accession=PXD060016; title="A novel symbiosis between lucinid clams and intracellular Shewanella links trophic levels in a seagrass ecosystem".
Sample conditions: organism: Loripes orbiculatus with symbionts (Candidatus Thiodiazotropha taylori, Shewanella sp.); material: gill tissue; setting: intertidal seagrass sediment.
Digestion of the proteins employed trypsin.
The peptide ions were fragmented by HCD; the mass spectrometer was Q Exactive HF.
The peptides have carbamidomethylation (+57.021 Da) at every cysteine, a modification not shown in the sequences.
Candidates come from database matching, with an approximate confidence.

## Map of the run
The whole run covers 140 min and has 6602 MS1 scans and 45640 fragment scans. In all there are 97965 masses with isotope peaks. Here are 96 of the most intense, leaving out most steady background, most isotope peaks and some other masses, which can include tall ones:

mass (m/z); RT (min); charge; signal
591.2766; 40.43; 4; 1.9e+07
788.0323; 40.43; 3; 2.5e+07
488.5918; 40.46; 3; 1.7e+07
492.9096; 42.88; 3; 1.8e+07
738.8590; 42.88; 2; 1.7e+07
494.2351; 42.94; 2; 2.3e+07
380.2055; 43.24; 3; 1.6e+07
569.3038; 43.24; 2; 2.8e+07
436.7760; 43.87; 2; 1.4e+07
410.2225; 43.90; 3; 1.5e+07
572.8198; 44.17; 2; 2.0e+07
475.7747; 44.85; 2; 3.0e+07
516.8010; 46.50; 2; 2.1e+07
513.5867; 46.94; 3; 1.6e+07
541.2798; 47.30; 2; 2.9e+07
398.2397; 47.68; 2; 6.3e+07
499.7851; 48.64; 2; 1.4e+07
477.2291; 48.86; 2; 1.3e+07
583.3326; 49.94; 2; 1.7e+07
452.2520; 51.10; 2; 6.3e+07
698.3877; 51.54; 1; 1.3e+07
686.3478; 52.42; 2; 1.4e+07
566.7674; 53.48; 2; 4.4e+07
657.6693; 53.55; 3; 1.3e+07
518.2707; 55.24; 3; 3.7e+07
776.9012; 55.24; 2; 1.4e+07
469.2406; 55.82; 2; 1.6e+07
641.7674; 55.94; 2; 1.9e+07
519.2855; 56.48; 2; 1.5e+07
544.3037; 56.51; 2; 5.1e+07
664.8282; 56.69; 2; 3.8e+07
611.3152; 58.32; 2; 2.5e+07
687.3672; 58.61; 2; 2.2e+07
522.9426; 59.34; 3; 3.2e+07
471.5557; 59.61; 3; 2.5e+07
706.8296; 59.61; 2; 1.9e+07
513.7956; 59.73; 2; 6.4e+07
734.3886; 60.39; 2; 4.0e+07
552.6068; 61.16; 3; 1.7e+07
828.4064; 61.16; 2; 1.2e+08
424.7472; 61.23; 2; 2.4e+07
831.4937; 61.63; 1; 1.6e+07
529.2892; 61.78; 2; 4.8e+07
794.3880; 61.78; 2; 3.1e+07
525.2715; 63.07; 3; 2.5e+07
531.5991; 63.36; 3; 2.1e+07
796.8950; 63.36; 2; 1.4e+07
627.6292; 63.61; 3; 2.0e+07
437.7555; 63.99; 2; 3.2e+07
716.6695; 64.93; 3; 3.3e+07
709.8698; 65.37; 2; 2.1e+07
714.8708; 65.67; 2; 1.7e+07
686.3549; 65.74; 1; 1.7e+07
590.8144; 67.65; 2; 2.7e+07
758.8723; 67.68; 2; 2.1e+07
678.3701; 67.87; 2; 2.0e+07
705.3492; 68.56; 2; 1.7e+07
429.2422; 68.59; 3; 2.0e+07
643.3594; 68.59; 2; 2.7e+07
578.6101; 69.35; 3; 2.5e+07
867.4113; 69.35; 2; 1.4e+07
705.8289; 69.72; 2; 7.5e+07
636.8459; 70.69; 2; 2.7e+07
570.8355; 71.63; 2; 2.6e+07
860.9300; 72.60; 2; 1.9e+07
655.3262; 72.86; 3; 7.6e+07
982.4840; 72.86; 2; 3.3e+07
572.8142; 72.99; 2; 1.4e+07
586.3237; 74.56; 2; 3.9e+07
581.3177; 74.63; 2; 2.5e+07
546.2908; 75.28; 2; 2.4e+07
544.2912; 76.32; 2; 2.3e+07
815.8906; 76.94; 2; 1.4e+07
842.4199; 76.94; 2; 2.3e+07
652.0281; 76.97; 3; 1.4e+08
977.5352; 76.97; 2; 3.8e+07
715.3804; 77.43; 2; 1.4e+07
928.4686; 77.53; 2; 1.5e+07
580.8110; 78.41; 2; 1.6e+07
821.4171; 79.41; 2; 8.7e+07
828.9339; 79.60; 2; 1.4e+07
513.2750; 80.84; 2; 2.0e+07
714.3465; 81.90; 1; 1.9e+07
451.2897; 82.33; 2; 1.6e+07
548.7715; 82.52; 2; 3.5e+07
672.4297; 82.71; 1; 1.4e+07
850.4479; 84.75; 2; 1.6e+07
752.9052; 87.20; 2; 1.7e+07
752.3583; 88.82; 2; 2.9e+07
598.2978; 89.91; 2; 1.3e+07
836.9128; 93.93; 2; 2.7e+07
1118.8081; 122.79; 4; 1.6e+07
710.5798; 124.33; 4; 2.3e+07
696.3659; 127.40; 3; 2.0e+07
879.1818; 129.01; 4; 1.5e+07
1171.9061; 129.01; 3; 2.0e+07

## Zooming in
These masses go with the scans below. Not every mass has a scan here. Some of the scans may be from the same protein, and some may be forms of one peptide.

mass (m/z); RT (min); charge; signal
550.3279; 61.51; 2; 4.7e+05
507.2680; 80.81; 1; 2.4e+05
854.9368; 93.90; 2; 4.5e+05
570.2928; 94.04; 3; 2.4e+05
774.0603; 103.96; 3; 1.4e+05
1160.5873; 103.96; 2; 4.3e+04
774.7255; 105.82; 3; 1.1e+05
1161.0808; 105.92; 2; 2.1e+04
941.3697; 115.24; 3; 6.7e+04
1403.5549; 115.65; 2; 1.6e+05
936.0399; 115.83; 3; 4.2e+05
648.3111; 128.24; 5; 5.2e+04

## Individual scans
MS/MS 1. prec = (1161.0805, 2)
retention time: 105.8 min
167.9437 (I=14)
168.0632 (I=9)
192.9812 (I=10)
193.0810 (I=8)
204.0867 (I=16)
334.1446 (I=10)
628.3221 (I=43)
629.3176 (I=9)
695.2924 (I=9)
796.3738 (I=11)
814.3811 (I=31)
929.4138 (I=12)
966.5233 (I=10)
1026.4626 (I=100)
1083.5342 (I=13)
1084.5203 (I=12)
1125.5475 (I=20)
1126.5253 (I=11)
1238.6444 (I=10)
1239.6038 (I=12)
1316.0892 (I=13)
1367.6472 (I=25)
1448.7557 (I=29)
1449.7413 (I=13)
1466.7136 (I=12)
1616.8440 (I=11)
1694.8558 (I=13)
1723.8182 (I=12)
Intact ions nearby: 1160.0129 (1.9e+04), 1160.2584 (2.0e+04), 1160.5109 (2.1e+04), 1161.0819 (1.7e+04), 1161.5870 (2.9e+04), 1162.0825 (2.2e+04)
Peptide call: AAQDAGLDLVEIVPN[Deamidated]GEPPVCR - good, 90%
What each peak is:
628.3221,y5
796.3738,y7-H2O
814.3811,y7
929.4138,y8
1026.4626,y9
1083.5342,b11
1125.5475,y10
1238.6444,y11
1367.6472,y12
1466.7136,y13
1694.8558,y15

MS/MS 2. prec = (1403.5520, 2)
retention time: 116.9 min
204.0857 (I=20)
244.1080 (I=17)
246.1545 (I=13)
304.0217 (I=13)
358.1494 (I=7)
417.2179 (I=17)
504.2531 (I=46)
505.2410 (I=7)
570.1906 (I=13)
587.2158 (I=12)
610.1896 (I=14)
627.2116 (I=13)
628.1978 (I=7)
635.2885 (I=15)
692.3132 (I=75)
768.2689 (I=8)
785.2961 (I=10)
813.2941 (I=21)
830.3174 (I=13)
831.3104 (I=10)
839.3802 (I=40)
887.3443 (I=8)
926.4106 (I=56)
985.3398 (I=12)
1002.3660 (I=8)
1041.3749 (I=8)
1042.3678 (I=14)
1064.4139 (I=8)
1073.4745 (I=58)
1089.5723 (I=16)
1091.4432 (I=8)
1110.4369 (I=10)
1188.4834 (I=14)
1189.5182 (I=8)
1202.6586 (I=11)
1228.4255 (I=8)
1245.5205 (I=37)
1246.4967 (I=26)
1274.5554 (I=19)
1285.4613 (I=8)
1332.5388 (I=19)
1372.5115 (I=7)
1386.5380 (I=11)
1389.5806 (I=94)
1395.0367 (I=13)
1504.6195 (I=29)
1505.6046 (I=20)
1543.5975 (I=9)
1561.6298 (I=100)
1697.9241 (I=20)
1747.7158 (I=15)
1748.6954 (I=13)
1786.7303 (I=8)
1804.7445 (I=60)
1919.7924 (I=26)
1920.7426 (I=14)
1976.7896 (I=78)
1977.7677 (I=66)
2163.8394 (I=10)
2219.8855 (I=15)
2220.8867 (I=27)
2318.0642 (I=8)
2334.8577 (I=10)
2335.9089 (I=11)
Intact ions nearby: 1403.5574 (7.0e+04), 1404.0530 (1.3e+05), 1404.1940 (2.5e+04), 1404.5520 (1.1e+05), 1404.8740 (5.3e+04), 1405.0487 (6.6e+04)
Peptide call: GWNNDGWGDGWGDGSGDFSFGMSGNAR - firm, 99%
What each peak is:
244.1080,b2
246.1545,y2
358.1494,b3
417.2179,y4
504.2531,y5
570.1906,b5-NH3
587.2158,b5
627.2116,b6-NH3
635.2885,y6
692.3132,y7
813.2941,b7-NH3
830.3174,b7
839.3802,y8
887.3443,b8
926.4106,y9
985.3398,b9-NH3
1002.3660,b9
1041.3749,b10-H2O
1042.3678,b10-NH3
1073.4745,y10
1110.4369,y22++
1228.4255,b11-NH3
1245.5205,y12
1285.4613,b12-NH3
1332.5388,y13
1389.5806,y14
1395.0367,precursor-NH3++
1504.6195,y15
1543.5975,y16-H2O
1561.6298,y16
1747.7158,y17
1786.7303,y18-H2O
1804.7445,y18
1919.7924,y19
1976.7896,y20
2219.8855,y22
2220.8867,y22 M+1

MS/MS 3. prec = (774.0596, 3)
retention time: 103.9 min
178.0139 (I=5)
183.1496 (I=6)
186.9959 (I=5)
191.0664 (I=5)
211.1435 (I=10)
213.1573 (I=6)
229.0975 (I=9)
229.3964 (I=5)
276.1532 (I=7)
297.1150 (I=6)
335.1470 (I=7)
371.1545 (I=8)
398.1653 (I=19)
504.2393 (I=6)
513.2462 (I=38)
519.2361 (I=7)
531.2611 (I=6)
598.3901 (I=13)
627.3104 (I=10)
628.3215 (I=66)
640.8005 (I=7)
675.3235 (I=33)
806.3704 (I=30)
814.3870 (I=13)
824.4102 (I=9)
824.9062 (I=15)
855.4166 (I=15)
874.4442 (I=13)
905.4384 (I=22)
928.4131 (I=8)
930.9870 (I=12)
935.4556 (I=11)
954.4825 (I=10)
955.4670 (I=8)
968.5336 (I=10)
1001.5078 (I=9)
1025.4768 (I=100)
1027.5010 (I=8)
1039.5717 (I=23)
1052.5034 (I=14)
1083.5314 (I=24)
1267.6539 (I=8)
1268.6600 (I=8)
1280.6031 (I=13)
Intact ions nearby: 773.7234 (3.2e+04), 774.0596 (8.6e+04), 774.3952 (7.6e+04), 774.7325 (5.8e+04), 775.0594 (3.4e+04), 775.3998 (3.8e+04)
Against scan 1, the neutral mass is about 0.99 Da lighter. Shared peaks include scan 1's b11, y5 and y7. Shifted by that mass: that scan's y8 to 928.4131, y9 to 1025.4768.
Peptide call: AAQDAGLDLVEIVPNGEPPVCR - good, 90%
What each peak is:
213.1573,LV internal
335.1470,y2
398.1653,PNGE internal
504.2393,y9-H2O++
513.2462,y9++
531.2611,y4
627.3104,b7
628.3215,y5
675.3235,y12-NH3++
814.3870,y7
855.4166,b9
928.4131,y8
954.4825,b10
1025.4768,y9
1083.5314,b11

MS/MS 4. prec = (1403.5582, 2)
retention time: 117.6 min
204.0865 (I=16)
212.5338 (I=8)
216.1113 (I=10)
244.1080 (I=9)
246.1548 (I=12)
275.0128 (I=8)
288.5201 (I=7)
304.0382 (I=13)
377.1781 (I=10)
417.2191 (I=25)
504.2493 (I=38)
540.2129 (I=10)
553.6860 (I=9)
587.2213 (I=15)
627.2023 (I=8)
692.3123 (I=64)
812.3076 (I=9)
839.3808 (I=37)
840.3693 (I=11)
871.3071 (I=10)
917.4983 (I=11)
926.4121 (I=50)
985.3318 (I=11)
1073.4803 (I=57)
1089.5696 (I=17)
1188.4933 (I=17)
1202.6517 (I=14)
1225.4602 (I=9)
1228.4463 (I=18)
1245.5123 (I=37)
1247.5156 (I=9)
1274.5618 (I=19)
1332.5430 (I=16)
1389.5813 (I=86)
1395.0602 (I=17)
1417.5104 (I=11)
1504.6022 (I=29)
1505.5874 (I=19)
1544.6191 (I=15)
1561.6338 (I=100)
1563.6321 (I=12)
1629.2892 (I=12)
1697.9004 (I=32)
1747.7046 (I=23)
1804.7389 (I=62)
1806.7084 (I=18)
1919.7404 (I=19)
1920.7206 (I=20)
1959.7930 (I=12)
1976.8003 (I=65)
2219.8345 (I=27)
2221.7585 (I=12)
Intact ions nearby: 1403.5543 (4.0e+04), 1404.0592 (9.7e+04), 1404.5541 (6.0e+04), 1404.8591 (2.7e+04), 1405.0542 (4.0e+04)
The same precursor as scan 2. The peaks in common include that scan's y12, y13, y14, y15, y16, y17, y18 and y20.
Peptide call: GWNNDGWGDGWGDGSGDFSFGMSGNAR - firm, 99%
What each peak is:
216.1113,a2
244.1080,b2
246.1548,y2
417.2191,y4
504.2493,y5
587.2213,b5
692.3123,y7
812.3076,b7-H2O
839.3808,y8
926.4121,y9
985.3318,b9-NH3
1073.4803,y10
1188.4933,y11
1228.4463,b11-NH3
1245.5123,y12
1332.5430,y13
1389.5813,y14
1395.0602,precursor-NH3++
1417.5104,b13
1504.6022,y15
1544.6191,y16-NH3
1561.6338,y16
1747.7046,y17
1804.7389,y18
1919.7404,y19
1976.8003,y20

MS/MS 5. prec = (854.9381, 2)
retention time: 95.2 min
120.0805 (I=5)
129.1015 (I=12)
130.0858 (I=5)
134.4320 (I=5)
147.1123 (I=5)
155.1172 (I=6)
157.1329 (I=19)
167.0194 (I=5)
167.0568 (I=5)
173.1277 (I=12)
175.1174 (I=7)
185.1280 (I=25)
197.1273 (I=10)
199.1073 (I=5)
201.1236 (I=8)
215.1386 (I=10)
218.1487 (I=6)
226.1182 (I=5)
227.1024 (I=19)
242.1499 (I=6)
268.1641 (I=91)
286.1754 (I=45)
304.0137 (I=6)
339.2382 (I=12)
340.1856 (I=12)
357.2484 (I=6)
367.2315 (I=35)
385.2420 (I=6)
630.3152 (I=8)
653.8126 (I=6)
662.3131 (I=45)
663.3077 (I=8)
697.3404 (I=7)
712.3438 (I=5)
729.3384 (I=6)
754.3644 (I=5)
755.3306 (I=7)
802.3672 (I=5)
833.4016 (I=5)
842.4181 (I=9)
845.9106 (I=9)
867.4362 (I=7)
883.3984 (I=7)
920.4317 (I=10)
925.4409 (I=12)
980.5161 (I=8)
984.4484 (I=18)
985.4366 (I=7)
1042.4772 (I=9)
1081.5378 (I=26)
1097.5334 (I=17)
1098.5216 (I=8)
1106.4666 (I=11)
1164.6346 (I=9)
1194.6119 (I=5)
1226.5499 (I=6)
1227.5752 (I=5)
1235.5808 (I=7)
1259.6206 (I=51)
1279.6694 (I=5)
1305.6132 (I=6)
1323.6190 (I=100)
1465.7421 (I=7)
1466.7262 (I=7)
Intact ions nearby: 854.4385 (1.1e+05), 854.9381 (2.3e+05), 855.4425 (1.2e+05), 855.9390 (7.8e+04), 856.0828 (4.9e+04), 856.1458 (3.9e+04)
Peptide call: DKGEDALIIYDDLTK - good, 90%
What each peak is:
129.1015,y1-H2O
130.0858,y1-NH3
147.1123,y1
226.1182,b2-H2O
227.1024,b2-NH3
729.3384,b7
754.3644,y6
842.4181,b8
845.9106,precursor-H2O++
867.4362,y7
980.5161,y8
1164.6346,y10
1279.6694,y11
1465.7421,y13
Probably mixed in: ALTVPELTQQM[Oxidation]FDAK, 2+, precursor 854.43. Ions: b2 185.1280, y2 218.1487, b3 286.1754, b4 385.2420, y6 755.3306, y11 1323.6190

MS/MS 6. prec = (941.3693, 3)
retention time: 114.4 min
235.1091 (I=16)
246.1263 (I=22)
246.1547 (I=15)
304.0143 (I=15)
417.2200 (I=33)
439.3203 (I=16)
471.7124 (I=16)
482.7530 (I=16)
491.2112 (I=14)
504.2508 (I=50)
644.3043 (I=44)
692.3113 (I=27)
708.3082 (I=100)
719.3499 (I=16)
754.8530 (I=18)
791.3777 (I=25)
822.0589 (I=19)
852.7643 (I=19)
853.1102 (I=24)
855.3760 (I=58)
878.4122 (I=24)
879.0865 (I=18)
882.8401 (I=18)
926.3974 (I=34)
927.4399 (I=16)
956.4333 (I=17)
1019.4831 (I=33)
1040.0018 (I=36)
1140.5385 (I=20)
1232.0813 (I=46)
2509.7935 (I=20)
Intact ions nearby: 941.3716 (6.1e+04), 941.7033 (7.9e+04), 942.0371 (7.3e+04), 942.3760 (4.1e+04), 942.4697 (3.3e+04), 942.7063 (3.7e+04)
Compared with scan 4, this peptide measures about 15.98 Da heavier. Shared peaks include scan 4's y2, y4 and y5. Moved by the same mass: that scan's y7 to 708.3082, y8 to 855.3760.
Peptide call: GWNNDGWGDGWGDGSGDFSFGM[Oxidation]SGNAR - tentative, 60%
What each peak is:
246.1547,y2
417.2200,y4
471.7124,y9++
504.2508,y5
708.3082,y7
791.3777,y8-CH4SO
855.3760,y8
878.4122,y9-CH4SO

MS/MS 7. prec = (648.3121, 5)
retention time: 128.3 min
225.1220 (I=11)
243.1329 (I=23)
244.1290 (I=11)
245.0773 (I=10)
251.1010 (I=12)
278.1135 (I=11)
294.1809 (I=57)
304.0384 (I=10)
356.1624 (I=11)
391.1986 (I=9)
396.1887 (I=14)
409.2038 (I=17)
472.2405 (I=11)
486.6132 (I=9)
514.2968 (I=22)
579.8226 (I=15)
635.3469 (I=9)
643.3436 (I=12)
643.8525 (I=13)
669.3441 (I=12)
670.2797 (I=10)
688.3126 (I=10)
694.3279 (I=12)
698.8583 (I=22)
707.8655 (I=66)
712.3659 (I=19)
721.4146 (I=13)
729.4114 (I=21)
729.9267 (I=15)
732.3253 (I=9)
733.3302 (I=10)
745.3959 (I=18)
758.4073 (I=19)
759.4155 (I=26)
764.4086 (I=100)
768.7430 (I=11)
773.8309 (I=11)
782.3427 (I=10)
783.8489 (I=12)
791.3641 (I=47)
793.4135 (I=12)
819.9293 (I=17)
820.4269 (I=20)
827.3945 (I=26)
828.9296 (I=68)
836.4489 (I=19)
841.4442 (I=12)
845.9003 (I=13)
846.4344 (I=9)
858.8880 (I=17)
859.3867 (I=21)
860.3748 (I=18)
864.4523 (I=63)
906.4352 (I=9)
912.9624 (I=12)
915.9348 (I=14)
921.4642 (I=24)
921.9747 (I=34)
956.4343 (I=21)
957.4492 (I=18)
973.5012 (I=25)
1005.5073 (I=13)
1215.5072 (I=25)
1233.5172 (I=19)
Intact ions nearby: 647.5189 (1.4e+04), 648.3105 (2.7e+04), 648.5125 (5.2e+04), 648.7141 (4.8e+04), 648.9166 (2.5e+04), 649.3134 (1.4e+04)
Peptide call: ELMDKIDESGDYNAEIEQALHDALKDFK - good, 90%
What each peak is:
225.1220,b2-H2O
243.1329,b2
244.1290,DK internal
245.0773,DE internal
278.1135,YN internal
294.1809,y2
356.1624,b3-H2O
391.1986,y3-H2O
409.2038,y3
472.2405,y12+++
643.3436,y11++
698.8583,y12-H2O++
707.8655,y12++
712.3659,b6-H2O
721.4146,y6
764.4086,y13++
782.3427,b14-H2O++
819.9293,y14-H2O++
820.4269,y14-NH3++
827.3945,b7-H2O
828.9296,y14++
836.4489,y7
864.4523,y15++
912.9624,y16-NH3++
921.4642,y16++
956.4343,b8-H2O
973.5012,y8
1215.5072,b11-H2O
1233.5172,b11

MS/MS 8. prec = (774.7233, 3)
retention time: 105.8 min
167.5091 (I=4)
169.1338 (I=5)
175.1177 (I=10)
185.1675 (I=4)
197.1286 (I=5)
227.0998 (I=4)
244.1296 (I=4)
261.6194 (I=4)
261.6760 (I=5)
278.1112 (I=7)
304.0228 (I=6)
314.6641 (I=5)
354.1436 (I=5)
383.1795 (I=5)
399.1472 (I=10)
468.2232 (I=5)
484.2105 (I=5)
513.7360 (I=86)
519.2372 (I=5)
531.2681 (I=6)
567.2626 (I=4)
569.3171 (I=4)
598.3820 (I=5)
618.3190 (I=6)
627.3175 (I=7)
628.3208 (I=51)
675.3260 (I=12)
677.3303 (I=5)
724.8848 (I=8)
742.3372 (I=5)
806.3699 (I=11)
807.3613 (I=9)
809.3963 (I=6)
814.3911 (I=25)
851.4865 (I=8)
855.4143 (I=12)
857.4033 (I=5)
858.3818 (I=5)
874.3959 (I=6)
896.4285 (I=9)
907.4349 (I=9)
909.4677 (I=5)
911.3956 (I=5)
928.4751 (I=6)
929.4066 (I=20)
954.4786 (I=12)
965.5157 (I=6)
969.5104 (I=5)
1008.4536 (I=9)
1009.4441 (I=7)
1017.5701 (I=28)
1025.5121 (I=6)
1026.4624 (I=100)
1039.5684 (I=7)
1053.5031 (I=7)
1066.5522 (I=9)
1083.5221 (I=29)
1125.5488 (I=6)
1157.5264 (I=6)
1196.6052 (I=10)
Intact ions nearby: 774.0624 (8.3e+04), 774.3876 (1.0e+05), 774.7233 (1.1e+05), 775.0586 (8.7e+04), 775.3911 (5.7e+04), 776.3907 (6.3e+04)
Peptide call: AAQDAGLDLVEIVPN[Deamidated]GEPPVCR selected as M+1 - good, 90%
What each peak is:
169.1338,VP-CO internal
175.1177,y1
197.1286,VP internal
227.0998,EP internal
314.6641,y5++
399.1472,PN[Deamidated]GE internal
513.7360,y9++
531.2681,y4
627.3175,b7
628.3208,y5
675.3260,y12-H2O++
742.3372,b8
814.3911,y7
855.4143,b9
911.3956,y8-H2O
929.4066,y8
954.4786,b10
1008.4536,y9-H2O
1009.4441,y9-NH3
1026.4624,y9
1083.5221,b11
1125.5488,y10
1196.6052,b12

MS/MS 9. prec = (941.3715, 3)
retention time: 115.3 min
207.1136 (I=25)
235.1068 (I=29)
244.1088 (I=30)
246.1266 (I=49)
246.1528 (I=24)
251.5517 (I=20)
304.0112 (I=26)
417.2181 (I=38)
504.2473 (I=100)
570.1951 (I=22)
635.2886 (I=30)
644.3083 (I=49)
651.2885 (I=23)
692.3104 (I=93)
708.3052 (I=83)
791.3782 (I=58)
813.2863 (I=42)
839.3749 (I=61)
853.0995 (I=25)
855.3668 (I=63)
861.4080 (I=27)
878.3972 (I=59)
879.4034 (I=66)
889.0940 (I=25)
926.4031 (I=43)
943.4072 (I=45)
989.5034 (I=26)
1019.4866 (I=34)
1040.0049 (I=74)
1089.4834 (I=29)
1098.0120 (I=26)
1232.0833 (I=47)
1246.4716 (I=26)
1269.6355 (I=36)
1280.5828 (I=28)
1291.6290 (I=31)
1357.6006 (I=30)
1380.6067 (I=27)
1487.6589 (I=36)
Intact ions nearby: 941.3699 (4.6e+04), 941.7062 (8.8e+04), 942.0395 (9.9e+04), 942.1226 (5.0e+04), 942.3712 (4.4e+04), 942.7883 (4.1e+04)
Peptide call: GWNNDGWGDGW[Oxidation]GDGSGDFSFGMSGNAR - speculative, 35%; alternatively GWNNDGWGDGWGDGSGDFSFGM[Oxidation]SGNAR - speculative, 25%; alternatively GWNNDGW[Oxidation]GDGWGDGSGDFSFGMSGNAR - speculative, 25%
Positional isomers that this scan does not fully resolve.
What each peak is for the leading candidate:
244.1088,b2
246.1528,y2
417.2181,y4
504.2473,y5
570.1951,b5-NH3
635.2886,y6
692.3104,y7
813.2863,b7-NH3
839.3749,y8
926.4031,y9

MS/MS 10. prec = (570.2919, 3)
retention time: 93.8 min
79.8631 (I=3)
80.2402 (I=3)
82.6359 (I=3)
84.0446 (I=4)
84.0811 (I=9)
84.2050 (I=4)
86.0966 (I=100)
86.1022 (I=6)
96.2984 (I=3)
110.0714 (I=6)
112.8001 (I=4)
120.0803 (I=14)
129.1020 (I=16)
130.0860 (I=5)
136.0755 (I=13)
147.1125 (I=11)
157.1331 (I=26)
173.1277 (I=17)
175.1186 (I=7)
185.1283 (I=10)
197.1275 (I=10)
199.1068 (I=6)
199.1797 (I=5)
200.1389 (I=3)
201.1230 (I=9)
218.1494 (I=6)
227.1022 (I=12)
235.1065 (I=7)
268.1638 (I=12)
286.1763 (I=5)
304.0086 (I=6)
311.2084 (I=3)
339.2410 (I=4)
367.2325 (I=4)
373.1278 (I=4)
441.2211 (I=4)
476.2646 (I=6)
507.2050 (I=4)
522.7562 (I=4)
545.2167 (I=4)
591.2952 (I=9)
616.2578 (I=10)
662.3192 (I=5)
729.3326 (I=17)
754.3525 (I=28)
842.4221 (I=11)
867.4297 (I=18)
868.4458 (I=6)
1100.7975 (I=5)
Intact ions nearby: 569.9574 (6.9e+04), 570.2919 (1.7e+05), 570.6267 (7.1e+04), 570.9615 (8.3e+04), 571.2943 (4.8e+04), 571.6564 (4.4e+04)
The same neutral mass as scan 5, at another charge. Shared peaks include scan 5's b7, b8, y1, y6 and y7.
Peptide call: DKGEDALIIYDDLTK - firm, 99%
What each peak is:
84.0446,immonium E-H2O
84.0811,immonium K-NH3
86.0966,immonium L/I
129.1020,y1-H2O
130.0860,y1-NH3
136.0755,immonium Y
147.1125,y1
157.1331,AL-CO internal
185.1283,AL internal
227.1022,b2-NH3
476.2646,y4
507.2050,IYDD internal
545.2167,b5
591.2952,y5
616.2578,b6
729.3326,b7
754.3525,y6
842.4221,b8
867.4297,y7

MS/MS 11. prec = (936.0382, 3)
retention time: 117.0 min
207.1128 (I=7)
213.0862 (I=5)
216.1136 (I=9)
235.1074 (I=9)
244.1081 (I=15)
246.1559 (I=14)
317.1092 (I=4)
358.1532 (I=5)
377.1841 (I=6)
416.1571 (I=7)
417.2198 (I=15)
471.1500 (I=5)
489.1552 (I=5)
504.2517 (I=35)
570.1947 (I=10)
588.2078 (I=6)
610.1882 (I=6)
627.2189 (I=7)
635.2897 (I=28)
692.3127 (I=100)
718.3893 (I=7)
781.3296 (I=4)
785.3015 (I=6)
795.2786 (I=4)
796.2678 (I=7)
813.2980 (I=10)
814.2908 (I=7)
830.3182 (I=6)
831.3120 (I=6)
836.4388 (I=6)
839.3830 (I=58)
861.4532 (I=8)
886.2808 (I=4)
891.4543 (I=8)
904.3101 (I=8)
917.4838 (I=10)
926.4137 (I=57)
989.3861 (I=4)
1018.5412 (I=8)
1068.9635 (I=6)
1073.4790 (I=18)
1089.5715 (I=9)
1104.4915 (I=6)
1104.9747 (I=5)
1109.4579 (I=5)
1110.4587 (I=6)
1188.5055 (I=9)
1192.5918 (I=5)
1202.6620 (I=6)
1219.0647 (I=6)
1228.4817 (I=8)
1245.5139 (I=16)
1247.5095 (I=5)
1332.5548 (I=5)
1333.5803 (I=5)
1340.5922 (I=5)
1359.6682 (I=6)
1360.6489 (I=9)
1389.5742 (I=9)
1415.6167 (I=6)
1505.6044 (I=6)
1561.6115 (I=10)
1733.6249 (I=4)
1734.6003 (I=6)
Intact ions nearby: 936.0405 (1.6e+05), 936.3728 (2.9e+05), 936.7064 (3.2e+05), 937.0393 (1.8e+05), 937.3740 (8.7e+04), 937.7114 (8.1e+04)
The same neutral mass as scan 2, in a different charge state and at about the same time. The peaks in common include that scan's y8, y9, y10, y12, y13, y14, y16 and y22++.
Peptide call: GWNNDGWGDGWGDGSGDFSFGMSGNAR - firm, 99%
What each peak is:
207.1128,FS-CO internal
216.1136,a2
235.1074,FS internal
244.1081,b2
246.1559,y2
317.1092,GDGS internal
358.1532,b3
416.1571,DGWG internal
417.2198,y4
504.2517,y5
570.1947,b5-NH3
627.2189,b6-NH3
635.2897,y6
692.3127,y7
781.3296,y16++
813.2980,b7-NH3
830.3182,b7
839.3830,y8
926.4137,y9
1073.4790,y10
1110.4587,y22++
1188.5055,y11
1245.5139,y12
1332.5548,y13
1389.5742,y14
1561.6115,y16
1733.6249,b17

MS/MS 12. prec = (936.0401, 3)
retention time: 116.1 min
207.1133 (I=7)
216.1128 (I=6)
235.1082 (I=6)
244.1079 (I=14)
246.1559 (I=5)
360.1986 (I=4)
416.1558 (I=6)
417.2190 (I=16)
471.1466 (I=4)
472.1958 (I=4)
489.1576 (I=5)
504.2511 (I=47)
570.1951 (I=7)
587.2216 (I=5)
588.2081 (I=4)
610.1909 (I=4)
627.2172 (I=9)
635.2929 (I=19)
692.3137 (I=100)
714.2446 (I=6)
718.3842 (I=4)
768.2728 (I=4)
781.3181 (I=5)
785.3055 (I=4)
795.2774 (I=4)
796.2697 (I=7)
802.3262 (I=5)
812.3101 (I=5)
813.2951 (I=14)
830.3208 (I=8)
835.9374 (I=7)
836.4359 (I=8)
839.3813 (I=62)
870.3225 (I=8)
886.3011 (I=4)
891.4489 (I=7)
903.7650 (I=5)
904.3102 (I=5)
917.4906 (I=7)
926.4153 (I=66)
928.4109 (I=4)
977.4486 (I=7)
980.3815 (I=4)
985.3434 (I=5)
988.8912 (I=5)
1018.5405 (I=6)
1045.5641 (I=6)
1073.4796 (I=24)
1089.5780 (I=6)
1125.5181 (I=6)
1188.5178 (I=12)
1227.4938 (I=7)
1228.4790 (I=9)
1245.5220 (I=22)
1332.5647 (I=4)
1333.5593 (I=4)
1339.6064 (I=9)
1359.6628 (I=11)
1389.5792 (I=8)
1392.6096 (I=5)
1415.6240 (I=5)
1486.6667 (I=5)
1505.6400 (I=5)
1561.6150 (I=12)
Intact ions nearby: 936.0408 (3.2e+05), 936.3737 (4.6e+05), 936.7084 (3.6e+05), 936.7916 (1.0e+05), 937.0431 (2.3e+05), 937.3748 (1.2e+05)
Same neutral mass as scan 4, in a different charge state. The peaks in common include that scan's y8, y9, y10, y11, y12, y13, y14 and y16.
Peptide call: GWNNDGWGDGWGDGSGDFSFGMSGNAR - firm, 99%
What each peak is:
207.1133,FS-CO internal
216.1128,a2
235.1082,FS internal
244.1079,b2
246.1559,y2
360.1986,y3
416.1558,DGWG internal
417.2190,y4
472.1958,b4
504.2511,y5
570.1951,b5-NH3
587.2216,b5
627.2172,b6-NH3
635.2929,y6
692.3137,y7
781.3181,y16++
802.3262,a7
812.3101,b7-H2O
813.2951,b7-NH3
830.3208,b7
839.3813,y8
870.3225,b8-NH3
926.4153,y9
980.3815,y20-NH3++
985.3434,b9-NH3
988.8912,y20++
1073.4796,y10
1188.5178,y11
1245.5220,y12
1332.5647,y13
1333.5593,y13 M+1
1389.5792,y14
1561.6150,y16

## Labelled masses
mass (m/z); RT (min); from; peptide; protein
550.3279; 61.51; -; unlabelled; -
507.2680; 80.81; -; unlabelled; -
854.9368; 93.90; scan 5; DKGEDALIIYDDLTK; atpA
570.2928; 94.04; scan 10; DKGEDALIIYDDLTK; atpA
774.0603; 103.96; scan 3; AAQDAGLDLVEIVPNGEPPVCR; infC
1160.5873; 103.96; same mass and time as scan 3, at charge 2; AAQDAGLDLVEIVPNGEPPVCR; infC
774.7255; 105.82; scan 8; AAQDAGLDLVEIVPN[Deamidated]GEPPVCR selected as M+1; infC
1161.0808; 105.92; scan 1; AAQDAGLDLVEIVPN[Deamidated]GEPPVCR; infC
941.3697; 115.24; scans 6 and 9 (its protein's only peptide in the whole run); GWNNDGWGDGWGDGSGDFSFGM[Oxidation]SGNAR (uncertain); Uncharacterized protein (A0A9E4P713), if the peptide is right (rests on one peptide)
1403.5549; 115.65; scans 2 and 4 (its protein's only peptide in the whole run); GWNNDGWGDGWGDGSGDFSFGMSGNAR; Uncharacterized protein (A0A9E4P713) (rests on one peptide)
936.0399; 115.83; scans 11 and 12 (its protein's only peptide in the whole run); GWNNDGWGDGWGDGSGDFSFGMSGNAR; Uncharacterized protein (A0A9E4P713) (rests on one peptide)
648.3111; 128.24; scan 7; ELMDKIDESGDYNAEIEQALHDALKDFK; atpA

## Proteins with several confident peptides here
- Scans 5, 7 and 10: 2 peptides of ATP synthase subunit alpha (atpA, A0A9E4U4D2, Candidatus Thiodiazotropha). These scans cover residues 251-265 and 481-508 of its 513 residues.